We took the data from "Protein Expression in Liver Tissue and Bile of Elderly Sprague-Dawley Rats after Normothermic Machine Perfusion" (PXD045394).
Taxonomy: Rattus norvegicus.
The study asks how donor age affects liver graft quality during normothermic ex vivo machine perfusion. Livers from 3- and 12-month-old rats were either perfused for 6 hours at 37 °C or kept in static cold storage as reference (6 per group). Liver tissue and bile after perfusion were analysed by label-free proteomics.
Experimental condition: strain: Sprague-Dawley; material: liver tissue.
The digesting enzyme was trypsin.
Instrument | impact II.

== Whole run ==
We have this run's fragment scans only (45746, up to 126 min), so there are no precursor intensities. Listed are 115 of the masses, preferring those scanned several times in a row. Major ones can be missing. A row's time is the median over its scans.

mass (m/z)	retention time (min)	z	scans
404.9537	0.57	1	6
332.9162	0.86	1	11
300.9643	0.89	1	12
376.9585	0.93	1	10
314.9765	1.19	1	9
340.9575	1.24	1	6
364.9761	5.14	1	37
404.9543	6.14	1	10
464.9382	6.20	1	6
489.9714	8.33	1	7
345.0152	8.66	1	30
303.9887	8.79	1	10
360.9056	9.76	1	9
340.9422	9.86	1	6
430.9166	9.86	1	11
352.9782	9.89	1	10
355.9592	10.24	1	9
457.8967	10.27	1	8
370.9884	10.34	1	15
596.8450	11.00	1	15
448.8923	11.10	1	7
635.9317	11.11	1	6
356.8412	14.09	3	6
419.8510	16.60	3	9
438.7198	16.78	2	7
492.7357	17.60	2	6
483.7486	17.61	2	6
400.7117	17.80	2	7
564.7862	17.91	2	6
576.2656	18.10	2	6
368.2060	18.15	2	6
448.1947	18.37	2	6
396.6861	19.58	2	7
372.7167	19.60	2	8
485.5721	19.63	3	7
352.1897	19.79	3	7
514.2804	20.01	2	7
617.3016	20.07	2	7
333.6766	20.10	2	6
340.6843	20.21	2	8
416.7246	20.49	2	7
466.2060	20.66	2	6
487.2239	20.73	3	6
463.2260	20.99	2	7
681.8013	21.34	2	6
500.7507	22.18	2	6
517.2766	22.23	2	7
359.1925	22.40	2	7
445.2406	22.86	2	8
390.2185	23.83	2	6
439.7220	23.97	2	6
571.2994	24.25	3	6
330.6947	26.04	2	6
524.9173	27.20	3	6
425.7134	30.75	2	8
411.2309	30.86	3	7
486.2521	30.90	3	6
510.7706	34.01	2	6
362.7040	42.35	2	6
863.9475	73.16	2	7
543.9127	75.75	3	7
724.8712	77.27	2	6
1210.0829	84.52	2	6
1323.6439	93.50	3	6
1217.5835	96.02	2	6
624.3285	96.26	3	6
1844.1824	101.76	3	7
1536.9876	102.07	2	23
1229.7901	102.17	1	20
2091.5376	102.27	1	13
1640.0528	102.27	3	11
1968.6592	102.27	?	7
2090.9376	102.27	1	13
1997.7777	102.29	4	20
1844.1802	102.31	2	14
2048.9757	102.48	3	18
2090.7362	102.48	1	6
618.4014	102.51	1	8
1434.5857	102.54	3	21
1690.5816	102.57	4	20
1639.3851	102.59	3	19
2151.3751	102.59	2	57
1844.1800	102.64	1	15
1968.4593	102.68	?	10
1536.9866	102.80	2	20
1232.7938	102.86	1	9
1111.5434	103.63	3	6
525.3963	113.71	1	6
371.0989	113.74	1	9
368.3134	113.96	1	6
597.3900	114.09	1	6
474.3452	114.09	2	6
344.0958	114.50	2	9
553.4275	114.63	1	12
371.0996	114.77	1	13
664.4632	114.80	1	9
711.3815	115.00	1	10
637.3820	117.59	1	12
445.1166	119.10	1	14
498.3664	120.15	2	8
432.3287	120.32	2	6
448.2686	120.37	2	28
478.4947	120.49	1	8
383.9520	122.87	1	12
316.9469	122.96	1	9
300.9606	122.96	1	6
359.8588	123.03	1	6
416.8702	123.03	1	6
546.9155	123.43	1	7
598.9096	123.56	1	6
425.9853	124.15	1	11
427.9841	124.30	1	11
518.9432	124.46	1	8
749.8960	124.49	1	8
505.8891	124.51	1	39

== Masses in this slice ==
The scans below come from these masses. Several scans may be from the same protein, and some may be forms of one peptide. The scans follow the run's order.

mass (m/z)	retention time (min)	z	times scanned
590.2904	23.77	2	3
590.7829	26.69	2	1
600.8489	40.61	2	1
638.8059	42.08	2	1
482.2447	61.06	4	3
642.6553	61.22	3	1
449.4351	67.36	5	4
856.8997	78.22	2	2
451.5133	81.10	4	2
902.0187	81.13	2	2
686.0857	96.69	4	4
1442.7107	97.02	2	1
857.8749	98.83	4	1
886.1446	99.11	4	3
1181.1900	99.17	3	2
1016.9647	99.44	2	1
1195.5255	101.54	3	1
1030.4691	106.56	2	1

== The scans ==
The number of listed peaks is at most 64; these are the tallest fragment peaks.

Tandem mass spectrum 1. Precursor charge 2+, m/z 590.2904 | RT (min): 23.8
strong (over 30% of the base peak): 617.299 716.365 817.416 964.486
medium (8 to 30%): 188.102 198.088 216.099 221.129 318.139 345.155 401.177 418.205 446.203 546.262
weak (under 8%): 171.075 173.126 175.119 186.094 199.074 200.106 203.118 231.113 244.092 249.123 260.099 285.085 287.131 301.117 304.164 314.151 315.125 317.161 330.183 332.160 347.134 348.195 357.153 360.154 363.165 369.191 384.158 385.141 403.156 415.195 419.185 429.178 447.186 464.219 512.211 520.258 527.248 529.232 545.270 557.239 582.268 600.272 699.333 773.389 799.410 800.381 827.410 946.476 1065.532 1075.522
First choice: NTFTVAQNER [99%]
What each peak is: 175.119 y1, 304.164 y2, 418.205 y3, 546.262 y4, 617.299 y5, 716.365 y6, 817.416 y7, 964.486 y8, 1065.532 y9, 216.099 b2, 363.165 b3, 464.219 b4, 287.131 y2-17, 401.177 y3-17, 529.232 y4-17, 600.272 y5-17, 699.333 y6-17, 799.410 y7-18, 800.381 y7-17, 946.476 y8-18, 198.088 b2-18, 199.074 b2-17, 345.155 b3-18, 446.203 b4-18, 447.186 b4-17, 545.270 b5-18, 188.102 a2, 221.129 internal TF-28, 231.113 internal TF-18, 244.092 internal NE, 249.123 internal TF

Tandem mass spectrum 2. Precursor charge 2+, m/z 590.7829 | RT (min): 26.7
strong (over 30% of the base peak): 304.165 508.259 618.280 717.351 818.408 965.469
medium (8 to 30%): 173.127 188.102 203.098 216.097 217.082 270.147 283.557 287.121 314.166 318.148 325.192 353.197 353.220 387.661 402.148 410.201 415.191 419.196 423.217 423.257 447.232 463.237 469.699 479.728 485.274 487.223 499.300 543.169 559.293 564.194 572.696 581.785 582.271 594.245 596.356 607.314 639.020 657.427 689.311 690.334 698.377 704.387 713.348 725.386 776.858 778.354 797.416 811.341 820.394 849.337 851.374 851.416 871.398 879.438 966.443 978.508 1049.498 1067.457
Compared with scan 1, this peptide measures about 0.99 Da heavier. Shared peaks include scan 1's b2 and y2. Moved by the same mass: that scan's y3 to 419.196, y5 to 618.280, y6 to 717.351, y7 to 818.408, y8 to 965.469.
First choice: NTFTVAQN[Deamidated]ER [99%]
What each peak is: 304.165 y2, 419.196 y3, 618.280 y5, 717.351 y6, 818.408 y7, 965.469 y8, 216.097 b2, 1049.498 y9-17, 188.102 a2, 581.785 precursor-18^2+, 582.271 precursor-17^2+

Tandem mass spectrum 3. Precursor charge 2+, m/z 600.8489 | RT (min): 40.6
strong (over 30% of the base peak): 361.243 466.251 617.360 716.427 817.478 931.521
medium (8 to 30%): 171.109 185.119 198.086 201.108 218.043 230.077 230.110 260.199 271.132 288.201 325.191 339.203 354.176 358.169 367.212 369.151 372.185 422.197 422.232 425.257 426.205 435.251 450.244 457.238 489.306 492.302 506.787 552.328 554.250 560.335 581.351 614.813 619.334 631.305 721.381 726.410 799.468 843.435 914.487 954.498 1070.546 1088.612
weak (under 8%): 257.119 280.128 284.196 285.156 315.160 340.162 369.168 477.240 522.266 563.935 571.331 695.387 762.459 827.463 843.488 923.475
First choice: LGVNTVGAQTLK [99%]
What each peak is: 260.199 y2, 361.243 y3, 489.306 y4, 560.335 y5, 617.360 y6, 716.427 y7, 817.478 y8, 931.521 y9, 799.468 y8-18, 914.487 y9-17, 506.787 y10-18^2+, 358.169 internal GAQT, 372.185 internal GVNT

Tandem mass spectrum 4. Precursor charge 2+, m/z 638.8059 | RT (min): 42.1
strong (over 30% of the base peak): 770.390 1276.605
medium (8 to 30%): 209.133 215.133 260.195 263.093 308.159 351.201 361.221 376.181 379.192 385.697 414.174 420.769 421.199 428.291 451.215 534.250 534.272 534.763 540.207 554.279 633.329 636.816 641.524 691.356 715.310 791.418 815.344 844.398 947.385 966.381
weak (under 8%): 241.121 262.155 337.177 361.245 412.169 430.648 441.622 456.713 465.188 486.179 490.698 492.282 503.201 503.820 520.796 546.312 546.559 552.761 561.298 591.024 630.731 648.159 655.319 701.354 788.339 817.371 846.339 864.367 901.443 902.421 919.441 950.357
First choice: FDLMHSGNSIR [60%]
What each peak is: 633.329 y6, 770.390 y7, 385.697 y7^2+, 901.443 y8, 451.215 y8^2+, 376.181 b3, 788.339 b7, 308.159 y6-18^2+, 1276.605 precursor

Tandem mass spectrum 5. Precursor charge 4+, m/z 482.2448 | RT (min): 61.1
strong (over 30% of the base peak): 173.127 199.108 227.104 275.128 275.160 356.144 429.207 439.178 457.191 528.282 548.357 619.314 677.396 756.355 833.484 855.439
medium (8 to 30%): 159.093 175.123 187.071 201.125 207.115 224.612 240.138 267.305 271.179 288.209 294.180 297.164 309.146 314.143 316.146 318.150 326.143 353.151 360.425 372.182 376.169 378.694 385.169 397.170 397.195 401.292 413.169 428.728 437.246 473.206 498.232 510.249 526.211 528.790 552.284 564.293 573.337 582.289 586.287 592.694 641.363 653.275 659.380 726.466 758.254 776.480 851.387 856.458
First choice: SLPEETVDSIVHHTSFK [90%]
What each peak is: 294.180 y2, 619.314 y5, 207.115 y5^3+, 378.694 y6^2+, 855.439 y7, 528.282 y9^2+, 201.125 b2, 173.127 a2

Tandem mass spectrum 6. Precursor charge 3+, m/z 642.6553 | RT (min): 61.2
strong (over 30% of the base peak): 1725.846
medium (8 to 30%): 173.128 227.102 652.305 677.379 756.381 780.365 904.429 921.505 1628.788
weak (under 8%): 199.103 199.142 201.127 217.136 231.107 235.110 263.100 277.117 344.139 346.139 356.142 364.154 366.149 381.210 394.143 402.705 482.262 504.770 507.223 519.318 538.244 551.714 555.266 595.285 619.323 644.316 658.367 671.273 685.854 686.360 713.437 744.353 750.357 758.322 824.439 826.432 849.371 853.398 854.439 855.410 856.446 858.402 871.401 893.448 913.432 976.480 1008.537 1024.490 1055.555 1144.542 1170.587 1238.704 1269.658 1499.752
First choice: SLPEETVDSIVHHTSFK [99%]
What each peak is: 381.210 y3, 482.262 y4, 619.323 y5, 1055.555 y9, 1269.658 y11, 685.854 y12^2+, 1499.752 y13, 1628.788 y14, 1725.846 y15, 201.127 b2, 756.381 b7, 871.401 b8, 1170.587 b11, 538.244 b5-18, 853.398 b8-18, 173.128 a2, 227.102 internal PE, 235.110 internal SF, 356.142 internal PEE

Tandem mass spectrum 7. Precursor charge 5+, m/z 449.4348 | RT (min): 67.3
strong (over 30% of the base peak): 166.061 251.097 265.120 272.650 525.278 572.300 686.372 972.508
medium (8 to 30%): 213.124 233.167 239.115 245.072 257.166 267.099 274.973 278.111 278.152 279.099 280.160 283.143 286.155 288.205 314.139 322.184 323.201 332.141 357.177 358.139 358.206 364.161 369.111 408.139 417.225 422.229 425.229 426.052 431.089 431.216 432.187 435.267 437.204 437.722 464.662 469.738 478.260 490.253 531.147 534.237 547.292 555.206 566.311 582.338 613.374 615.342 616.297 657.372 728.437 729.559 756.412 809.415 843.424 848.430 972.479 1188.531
First choice: HTHPVLYLFYEDIKENPK [90%]
What each peak is: 358.206 y3, 615.342 y5, 728.437 y6, 422.229 y7^2+, 972.508 y8, 239.115 b2, 572.300 b5, 848.430 b7

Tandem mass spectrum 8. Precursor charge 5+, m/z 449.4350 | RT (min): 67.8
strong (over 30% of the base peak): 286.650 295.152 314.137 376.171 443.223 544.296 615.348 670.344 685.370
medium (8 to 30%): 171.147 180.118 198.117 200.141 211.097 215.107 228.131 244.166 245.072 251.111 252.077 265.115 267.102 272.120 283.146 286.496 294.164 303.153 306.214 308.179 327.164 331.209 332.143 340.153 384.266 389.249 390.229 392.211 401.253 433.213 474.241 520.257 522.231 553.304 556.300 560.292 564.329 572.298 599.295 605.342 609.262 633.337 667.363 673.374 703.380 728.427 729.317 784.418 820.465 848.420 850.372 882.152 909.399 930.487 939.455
The same precursor as scan 7 and at about the same time. Recurring here: scan 7's b5, y5 and y6.
First choice: HTHPVLYLFYEDIKENPK [90%]
What each peak is: 244.166 y2, 615.348 y5, 308.179 y5^2+, 728.427 y6, 520.257 y12^3+, 376.171 b3, 572.298 b5, 286.650 b5^2+, 685.370 b6, 667.363 b6-18, 544.296 a5

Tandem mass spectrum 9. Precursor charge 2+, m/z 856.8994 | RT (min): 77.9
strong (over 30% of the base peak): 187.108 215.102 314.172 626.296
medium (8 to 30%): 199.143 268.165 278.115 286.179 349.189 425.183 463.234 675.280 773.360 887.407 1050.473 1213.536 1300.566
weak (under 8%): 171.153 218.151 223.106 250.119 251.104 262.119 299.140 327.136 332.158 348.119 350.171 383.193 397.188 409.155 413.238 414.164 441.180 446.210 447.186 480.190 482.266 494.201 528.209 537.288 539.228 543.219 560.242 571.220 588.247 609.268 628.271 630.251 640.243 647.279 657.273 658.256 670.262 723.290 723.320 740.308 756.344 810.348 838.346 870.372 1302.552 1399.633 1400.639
First choice: DVVVSYYNFYNMAK [99%]
What each peak is: 218.151 y2, 349.189 y3, 463.234 y4, 626.296 y5, 773.360 y6, 887.407 y7, 1050.473 y8, 1213.536 y9, 1300.566 y10, 1399.633 y11, 215.102 b2, 314.172 b3, 413.238 b4, 446.210 y4-17, 609.268 y5-17, 756.344 y6-17, 870.372 y7-17, 482.266 b5-18, 187.108 a2, 286.179 a3, 199.143 internal VV, 223.106 internal SY-28, 250.119 internal YN-28, 251.104 internal SY, 262.119 internal NF, 278.115 internal YN, 299.140 internal YY-28, 327.136 internal YY, 332.158 internal VSY-18, 350.171 internal VSY, 409.155 internal YNM, 414.164 internal SYY, 425.183 internal YNF, 441.180 internal YYN, 480.190 internal YNMA, 528.209 internal SYYN, 539.228 internal NFYN, 588.247 internal YYNF, 1400.639 y11 M+1

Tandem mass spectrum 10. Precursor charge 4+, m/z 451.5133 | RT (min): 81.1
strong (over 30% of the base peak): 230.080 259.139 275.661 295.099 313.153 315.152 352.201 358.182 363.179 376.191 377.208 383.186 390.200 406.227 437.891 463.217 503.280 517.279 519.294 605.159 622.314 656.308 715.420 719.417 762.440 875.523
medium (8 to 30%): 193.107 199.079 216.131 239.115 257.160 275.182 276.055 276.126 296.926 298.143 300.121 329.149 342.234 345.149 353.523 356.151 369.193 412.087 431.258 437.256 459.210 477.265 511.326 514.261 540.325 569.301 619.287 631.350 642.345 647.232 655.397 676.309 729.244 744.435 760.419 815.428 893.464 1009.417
First choice: THLPLSLLPQSLLDQK [90%]
What each peak is: 390.200 y3, 503.280 y4, 239.115 b2, 352.201 b3, 762.440 b7, 875.523 b8, 257.160 y2-18, 631.350 b6-18, 744.435 b7-18

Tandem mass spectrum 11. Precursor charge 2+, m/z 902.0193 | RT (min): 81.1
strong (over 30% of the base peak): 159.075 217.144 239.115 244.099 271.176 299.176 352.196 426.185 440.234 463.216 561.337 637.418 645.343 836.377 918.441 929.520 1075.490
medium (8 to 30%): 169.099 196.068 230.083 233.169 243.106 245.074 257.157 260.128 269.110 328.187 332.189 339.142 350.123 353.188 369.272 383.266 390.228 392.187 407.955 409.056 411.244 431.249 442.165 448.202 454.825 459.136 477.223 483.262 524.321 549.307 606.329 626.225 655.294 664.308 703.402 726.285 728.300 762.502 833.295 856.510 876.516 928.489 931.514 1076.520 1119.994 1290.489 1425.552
First choice: THLPLSLLPQSLLDQK [60%]
What each peak is: 703.402 y6, 239.115 b2, 352.196 b3

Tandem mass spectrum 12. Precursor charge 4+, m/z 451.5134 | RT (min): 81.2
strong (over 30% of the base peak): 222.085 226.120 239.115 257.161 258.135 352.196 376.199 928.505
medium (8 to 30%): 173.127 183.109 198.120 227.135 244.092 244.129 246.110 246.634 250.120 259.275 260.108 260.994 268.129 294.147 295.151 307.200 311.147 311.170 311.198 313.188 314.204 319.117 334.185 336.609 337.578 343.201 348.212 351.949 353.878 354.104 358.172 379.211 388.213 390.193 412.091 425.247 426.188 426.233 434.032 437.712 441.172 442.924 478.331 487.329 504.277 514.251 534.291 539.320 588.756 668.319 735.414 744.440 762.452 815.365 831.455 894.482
Same precursor as scan 10 and at about the same time. The peaks in common include that scan's b2, b3, b7 and y3.
First choice: THLPLSLLPQSLLDQK [90%]
What each peak is: 390.193 y3, 831.455 y7, 928.505 y8, 239.115 b2, 352.196 b3, 762.452 b7, 257.161 y2-18, 343.201 y6-18^2+, 334.185 b3-18, 744.440 b7-18, 314.204 internal LSL, 426.233 internal LPQS, 539.320 internal PQSLL

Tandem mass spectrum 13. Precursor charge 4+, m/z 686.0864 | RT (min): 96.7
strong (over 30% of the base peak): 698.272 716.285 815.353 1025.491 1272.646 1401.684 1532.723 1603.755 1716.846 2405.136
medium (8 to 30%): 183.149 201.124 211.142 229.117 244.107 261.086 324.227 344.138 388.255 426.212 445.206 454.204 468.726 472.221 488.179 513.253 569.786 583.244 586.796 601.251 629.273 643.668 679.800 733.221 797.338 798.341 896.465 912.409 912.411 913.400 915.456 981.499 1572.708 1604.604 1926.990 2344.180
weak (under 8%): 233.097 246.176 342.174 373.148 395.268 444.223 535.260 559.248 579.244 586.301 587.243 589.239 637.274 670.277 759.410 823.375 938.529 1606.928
First choice: EVGWEDVPIIAMETFGAHSFHAAVK [99%]
What each peak is: 246.176 y2, 388.255 y4, 759.410 y7, 896.465 y8, 586.301 y11^2+, 1272.646 y12, 1401.684 y13, 1532.723 y14, 1603.755 y15, 535.260 y15^3+, 1716.846 y16, 915.456 y17^2+, 1926.990 y18, 229.117 b2, 472.221 b4, 601.251 b5, 716.285 b6, 815.353 b7, 912.409 b8, 1025.491 b9, 454.204 b4-18, 583.244 b5-18, 698.272 b6-18, 797.338 b7-18, 201.124 a2, 444.223 a4, 183.149 internal PI-28, 211.142 internal PI, 244.107 internal GW, 324.227 internal PII, 373.148 internal GWE, 445.206 internal IAME, 488.179 internal GWED

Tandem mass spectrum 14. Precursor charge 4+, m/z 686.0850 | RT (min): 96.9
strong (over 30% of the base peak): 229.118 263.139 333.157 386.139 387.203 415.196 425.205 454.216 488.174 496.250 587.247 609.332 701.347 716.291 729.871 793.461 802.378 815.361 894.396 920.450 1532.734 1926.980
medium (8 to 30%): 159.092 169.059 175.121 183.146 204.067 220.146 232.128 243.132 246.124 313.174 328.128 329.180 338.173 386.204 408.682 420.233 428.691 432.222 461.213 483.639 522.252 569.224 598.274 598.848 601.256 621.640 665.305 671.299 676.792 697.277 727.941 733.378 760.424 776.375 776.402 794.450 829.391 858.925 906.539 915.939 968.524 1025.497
Same precursor as scan 13 and at about the same time. The peaks in common include that scan's b2, b5, b6, b7, b9, y14 and y18.
First choice: EVGWEDVPIIAMETFGAHSFHAAVK [90%]
What each peak is: 701.347 y13^2+, 1532.734 y14, 802.378 y15^2+, 858.925 y16^2+, 1926.980 y18, 229.118 b2, 601.256 b5, 716.291 b6, 815.361 b7, 1025.497 b9, 454.216 b4-18, 894.396 b8-18, 488.174 internal GWED, 159.092 immonium W

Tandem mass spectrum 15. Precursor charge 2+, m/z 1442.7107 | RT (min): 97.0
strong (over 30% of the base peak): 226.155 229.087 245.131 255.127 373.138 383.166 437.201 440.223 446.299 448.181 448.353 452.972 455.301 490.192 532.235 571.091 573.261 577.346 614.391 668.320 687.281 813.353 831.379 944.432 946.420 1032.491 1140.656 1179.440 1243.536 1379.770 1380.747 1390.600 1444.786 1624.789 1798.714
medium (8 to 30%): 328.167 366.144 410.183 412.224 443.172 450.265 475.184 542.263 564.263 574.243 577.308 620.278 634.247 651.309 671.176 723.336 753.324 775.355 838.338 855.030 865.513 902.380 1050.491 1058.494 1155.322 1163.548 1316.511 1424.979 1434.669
First choice: NNPGWVYISPFDDPLIWEGHTSLVK [60%]
What each peak is: 446.299 y4, 1379.770 y12, 383.166 b4, 668.320 b6, 831.379 b7, 366.144 b4-17

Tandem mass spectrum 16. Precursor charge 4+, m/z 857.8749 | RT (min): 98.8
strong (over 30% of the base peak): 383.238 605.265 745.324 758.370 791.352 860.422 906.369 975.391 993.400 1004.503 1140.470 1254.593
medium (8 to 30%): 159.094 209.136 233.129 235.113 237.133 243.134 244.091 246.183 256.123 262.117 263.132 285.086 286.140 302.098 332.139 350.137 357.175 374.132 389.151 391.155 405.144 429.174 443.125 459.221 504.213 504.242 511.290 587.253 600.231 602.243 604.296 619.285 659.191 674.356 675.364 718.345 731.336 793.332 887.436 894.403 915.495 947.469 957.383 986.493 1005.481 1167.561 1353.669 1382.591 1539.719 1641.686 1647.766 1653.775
First choice: HPDPGTWDSFLENFMDGEVSYGSWYQHVK [99%]
What each peak is: 246.183 y2, 383.238 y3, 511.290 y4, 674.356 y5, 947.469 y7, 1004.503 y8, 1167.561 y9, 1254.593 y10, 1353.669 y11, 1539.719 y13, 504.213 b5, 605.265 b6, 791.352 b7, 906.369 b8, 993.400 b9, 1140.470 b10, 1382.591 b12, 1641.686 b28^2+, 986.493 y8-18, 619.285 y10-17^2+, 332.139 b3-18, 587.253 b6-18, 975.391 b9-18, 237.133 internal HV, 243.134 internal LE, 244.091 internal EN, 262.117 internal NF, 286.140 internal GEV, 302.098 internal DGE, 357.175 internal LEN, 504.242 internal FLEN, 159.094 immonium W

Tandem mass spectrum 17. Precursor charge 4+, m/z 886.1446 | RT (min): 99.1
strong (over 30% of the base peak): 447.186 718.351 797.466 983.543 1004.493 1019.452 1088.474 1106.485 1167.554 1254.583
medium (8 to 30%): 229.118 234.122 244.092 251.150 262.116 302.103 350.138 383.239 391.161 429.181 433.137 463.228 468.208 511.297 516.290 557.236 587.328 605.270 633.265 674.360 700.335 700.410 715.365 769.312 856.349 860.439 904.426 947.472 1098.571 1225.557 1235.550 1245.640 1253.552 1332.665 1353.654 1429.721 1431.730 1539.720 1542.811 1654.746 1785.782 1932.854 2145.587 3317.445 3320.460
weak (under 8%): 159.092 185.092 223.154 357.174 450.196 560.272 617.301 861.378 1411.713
Compared with scan 16, the neutral mass is about 113.08 Da heavier. The peaks in common include scan 16's y4, y5, y7, y8, y9, y10, y11 and y13. Moved by the same mass: scan 16's b5 to 617.301 (b6 here), b6 to 718.351 (b7 here), b7 to 904.426 (b8 here), b8 to 1019.452 (b9 here), b9 to 1106.485 (b10 here).
First choice: LHPDPGTWDSFLENFMDGEVSYGSWYQHVK [99%]
What each peak is: 383.239 y3, 511.297 y4, 674.360 y5, 860.439 y6, 947.472 y7, 1004.493 y8, 1167.554 y9, 1254.583 y10, 1353.654 y11, 1539.720 y13, 1654.746 y14, 1785.782 y15, 1932.854 y16, 1088.474 y18^2+, 251.150 b2, 463.228 b4, 617.301 b6, 718.351 b7, 904.426 b8, 1019.452 b9, 1106.485 b10, 1253.552 b11, 700.335 b7-18, 1235.550 b11-18, 223.154 a2, 1225.557 a11, 229.118 internal EV, 234.122 internal NF-28, 244.092 internal EN, 262.116 internal NF, 357.174 internal LEN, 391.161 internal ENF, 433.137 internal MDGE, 468.208 internal PDPGT, 557.236 internal PGTWD, 159.092 immonium W

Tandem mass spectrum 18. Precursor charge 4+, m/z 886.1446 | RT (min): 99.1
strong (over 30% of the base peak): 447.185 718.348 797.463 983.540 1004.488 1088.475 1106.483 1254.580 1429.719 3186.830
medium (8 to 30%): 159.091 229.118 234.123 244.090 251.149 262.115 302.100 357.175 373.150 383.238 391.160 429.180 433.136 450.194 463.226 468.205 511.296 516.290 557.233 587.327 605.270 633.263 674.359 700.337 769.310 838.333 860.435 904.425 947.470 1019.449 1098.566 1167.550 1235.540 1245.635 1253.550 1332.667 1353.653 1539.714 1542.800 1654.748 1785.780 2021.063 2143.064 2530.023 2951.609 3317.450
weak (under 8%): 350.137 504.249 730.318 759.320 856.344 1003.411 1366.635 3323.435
Same precursor as scan 17 and at about the same time. Shared peaks include that scan's y8, y9, y10, y11, y13, y14, y15 and y18^2+.
First choice: LHPDPGTWDSFLENFMDGEVSYGSWYQHVK [99%]
What each peak is: 383.238 y3, 511.296 y4, 674.359 y5, 860.435 y6, 947.470 y7, 1004.488 y8, 1167.550 y9, 1254.580 y10, 1353.653 y11, 1539.714 y13, 1654.748 y14, 1785.780 y15, 1088.475 y18^2+, 251.149 b2, 463.226 b4, 718.348 b7, 904.425 b8, 1019.449 b9, 1106.483 b10, 1253.550 b11, 1366.635 b12, 700.337 b7-18, 1235.540 b11-18, 229.118 internal EV, 234.123 internal NF-28, 244.090 internal EN, 262.115 internal NF, 357.175 internal LEN, 373.150 internal ENF-18, 391.160 internal ENF, 433.136 internal MDGE, 468.205 internal PDPGT, 557.233 internal PGTWD, 159.091 immonium W

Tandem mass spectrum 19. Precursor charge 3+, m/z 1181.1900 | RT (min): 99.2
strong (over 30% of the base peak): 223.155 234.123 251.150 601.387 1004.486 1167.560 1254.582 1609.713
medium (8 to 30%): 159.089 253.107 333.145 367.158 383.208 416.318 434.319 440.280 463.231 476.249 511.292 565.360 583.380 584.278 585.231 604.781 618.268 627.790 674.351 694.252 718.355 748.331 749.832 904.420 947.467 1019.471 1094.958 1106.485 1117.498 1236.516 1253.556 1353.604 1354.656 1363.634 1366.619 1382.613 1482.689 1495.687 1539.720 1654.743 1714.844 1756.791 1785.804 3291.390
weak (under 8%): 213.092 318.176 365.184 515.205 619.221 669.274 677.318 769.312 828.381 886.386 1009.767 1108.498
Same neutral mass as scan 17, at another charge and at about the same time. The peaks in common include that scan's y5, y7, y8, y9, y10, y13, y14 and y15.
First choice: LHPDPGTWDSFLENFMDGEVSYGSWYQHVK [99%]
What each peak is: 511.292 y4, 674.351 y5, 947.467 y7, 1004.486 y8, 1167.560 y9, 584.278 y9^2+, 1254.582 y10, 627.790 y10^2+, 677.318 y11^2+, 1482.689 y12, 1539.720 y13, 1654.743 y14, 1785.804 y15, 3291.390 y28, 251.150 b2, 463.231 b4, 718.355 b7, 904.420 b8, 1019.471 b9, 1106.485 b10, 1253.556 b11, 1366.619 b12, 1495.687 b13, 748.331 b13^2+, 1609.713 b14, 1756.791 b15, 1094.958 b19^2+, 618.268 b11-18^2+, 223.155 a2, 367.158 internal PDPG, 159.089 immonium W

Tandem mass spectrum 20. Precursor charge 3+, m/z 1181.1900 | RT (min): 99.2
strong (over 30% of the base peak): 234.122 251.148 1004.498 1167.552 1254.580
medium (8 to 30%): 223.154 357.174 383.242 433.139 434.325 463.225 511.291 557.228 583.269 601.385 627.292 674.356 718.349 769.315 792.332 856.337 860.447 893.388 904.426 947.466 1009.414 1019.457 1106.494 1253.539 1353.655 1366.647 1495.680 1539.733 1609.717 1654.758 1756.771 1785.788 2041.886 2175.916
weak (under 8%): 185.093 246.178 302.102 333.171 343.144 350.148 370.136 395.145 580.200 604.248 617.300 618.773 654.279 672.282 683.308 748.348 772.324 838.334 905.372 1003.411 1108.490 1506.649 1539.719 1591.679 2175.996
Same precursor as scan 19 and at about the same time. Shared peaks include scan 19's y5, y7, y8, y9, y10, y13, y14 and y15.
First choice: LHPDPGTWDSFLENFMDGEVSYGSWYQHVK [99%]
What each peak is: 246.178 y2, 383.242 y3, 511.291 y4, 674.356 y5, 860.447 y6, 947.466 y7, 1004.498 y8, 1167.552 y9, 1254.580 y10, 1353.655 y11, 1539.719 y13, 1654.758 y14, 1785.788 y15, 893.388 y15^2+, 2175.916 y18, 251.148 b2, 463.225 b4, 617.300 b6, 718.349 b7, 904.426 b8, 1019.457 b9, 1106.494 b10, 1253.539 b11, 627.292 b11^2+, 1366.647 b12, 1495.680 b13, 748.348 b13^2+, 1609.717 b14, 1756.771 b15, 1591.679 b14-18, 2041.886 b18-18, 223.154 a2, 350.148 internal WY, 357.174 internal LEN, 433.139 internal MDGE

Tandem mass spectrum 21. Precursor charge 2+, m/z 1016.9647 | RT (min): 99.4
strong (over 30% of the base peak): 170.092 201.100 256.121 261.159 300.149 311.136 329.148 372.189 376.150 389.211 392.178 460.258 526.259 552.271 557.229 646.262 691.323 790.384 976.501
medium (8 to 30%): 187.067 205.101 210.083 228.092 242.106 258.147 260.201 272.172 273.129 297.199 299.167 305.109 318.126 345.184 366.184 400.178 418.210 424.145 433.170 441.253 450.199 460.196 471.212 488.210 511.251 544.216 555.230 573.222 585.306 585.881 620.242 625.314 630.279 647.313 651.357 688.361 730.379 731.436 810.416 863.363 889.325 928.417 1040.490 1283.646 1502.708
First choice: SGTTWMSEILDM[Oxidation]IYQGGK [30%]; or SGTTWM[Oxidation]SEILDMIYQGGK [30%]
Positional isomers that this scan does not fully resolve.
What each peak is, taking the likeliest candidate: 261.159 y3, 389.211 y4, 552.271 y5, 1040.490 y9, 372.189 y4-17, 329.148 b4-18, 646.262 b6-18

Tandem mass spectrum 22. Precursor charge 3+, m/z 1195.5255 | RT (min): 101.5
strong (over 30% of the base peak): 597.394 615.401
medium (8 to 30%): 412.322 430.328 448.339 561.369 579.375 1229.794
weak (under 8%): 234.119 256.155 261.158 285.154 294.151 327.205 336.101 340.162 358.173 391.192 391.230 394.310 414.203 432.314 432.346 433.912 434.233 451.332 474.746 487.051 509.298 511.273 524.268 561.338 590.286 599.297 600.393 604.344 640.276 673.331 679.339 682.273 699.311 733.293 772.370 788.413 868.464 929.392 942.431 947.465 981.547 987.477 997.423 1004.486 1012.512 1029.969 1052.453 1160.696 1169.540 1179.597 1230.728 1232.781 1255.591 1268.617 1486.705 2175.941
First choice: [Carbamyl]-LHPDPGTWDSFLENFMDGEVSYGSWYQHVK [35%]
What each peak is: 256.155 y4^2+, 947.465 y7, 1004.486 y8, 2175.941 y18, 294.151 b2, 987.477 y8-17

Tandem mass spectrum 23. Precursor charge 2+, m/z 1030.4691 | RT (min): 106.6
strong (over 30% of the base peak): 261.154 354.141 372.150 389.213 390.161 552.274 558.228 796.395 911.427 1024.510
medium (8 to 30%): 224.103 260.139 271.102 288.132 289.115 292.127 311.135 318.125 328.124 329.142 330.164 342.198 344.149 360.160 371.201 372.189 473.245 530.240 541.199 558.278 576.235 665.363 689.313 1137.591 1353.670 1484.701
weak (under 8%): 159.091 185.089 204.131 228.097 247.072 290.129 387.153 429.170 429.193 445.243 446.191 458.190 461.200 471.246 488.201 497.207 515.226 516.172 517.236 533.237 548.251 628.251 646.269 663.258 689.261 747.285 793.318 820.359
First choice: [Carbamyl]-SGTTWMSEILDMIYQGGK [90%]
What each peak is: 204.131 y2, 261.154 y3, 389.213 y4, 552.274 y5, 665.363 y6, 796.395 y7, 911.427 y8, 1024.510 y9, 1137.591 y10, 1353.670 y12, 1484.701 y13, 289.115 b3, 390.161 b4, 576.235 b5, 371.201 y4-18, 372.189 y4-17, 271.102 b3-18, 372.150 b4-18, 558.228 b5-18, 689.261 b6-18, 247.072 internal DM, 260.139 internal TW-28, 288.132 internal TW, 290.129 internal WM-28, 292.127 internal YQ, 318.125 internal WM, 330.164 internal SEI, 471.246 internal EILD, 159.091 immonium W

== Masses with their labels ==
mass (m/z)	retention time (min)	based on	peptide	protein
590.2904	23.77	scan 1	NTFTVAQNER	Sult1a1
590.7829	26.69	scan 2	NTFTVAQN[Deamidated]ER	Sult1a1
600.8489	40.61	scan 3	LGVNTVGAQTLK	Sds
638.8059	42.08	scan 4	FDLMHSGNSIR (uncertain)	Adh5, if the peptide is right
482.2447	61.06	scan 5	SLPEETVDSIVHHTSFK	Sult1a1
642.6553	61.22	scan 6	SLPEETVDSIVHHTSFK	Sult1a1
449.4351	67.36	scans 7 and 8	HTHPVLYLFYEDIKENPK	Sult1a1
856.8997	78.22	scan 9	DVVVSYYNFYNMAK	Sult1a1
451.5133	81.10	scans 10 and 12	THLPLSLLPQSLLDQK	Sult1a1
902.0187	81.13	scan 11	THLPLSLLPQSLLDQK (uncertain)	Sult1a1, if the peptide is right
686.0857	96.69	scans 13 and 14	EVGWEDVPIIAMETFGAHSFHAAVK	Sds
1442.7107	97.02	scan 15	NNPGWVYISPFDDPLIWEGHTSLVK (uncertain)	Sds, if the peptide is right
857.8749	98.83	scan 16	HPDPGTWDSFLENFMDGEVSYGSWYQHVK	Sult1a1
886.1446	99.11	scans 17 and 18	LHPDPGTWDSFLENFMDGEVSYGSWYQHVK	Sult1a1
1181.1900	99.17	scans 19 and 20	LHPDPGTWDSFLENFMDGEVSYGSWYQHVK	Sult1a1
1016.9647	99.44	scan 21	SGTTWMSEILDM[Oxidation]IYQGGK (only a guess)	Sult1a1, if the peptide is right
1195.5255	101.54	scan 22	[Carbamyl]-LHPDPGTWDSFLENFMDGEVSYGSWYQHVK (only a guess)	Sult1a1, if the peptide is right
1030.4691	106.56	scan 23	[Carbamyl]-SGTTWMSEILDMIYQGGK	Sult1a1

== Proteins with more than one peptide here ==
- Scans 1, 2, 5, 6, 7, 8, 9, 10, 12, 16, 17, 18, 19, 20 and 23: 8 peptides of Sulfotransferase 1A1 (Sult1a1, P17988). These scans cover residues 45-62, 103-118, 130-173, 180-197, 210-226 and 262-271 of its 291 residues. Scans 11, 21 and 22 may belong here too.
- Scans 3, 13 and 14: 2 peptides of L-serine dehydratase/L-threonine deaminase (Sds, P09367). These scans cover residues 218-242 and 259-270 of its 363 residues. Scan 15 may belong here too.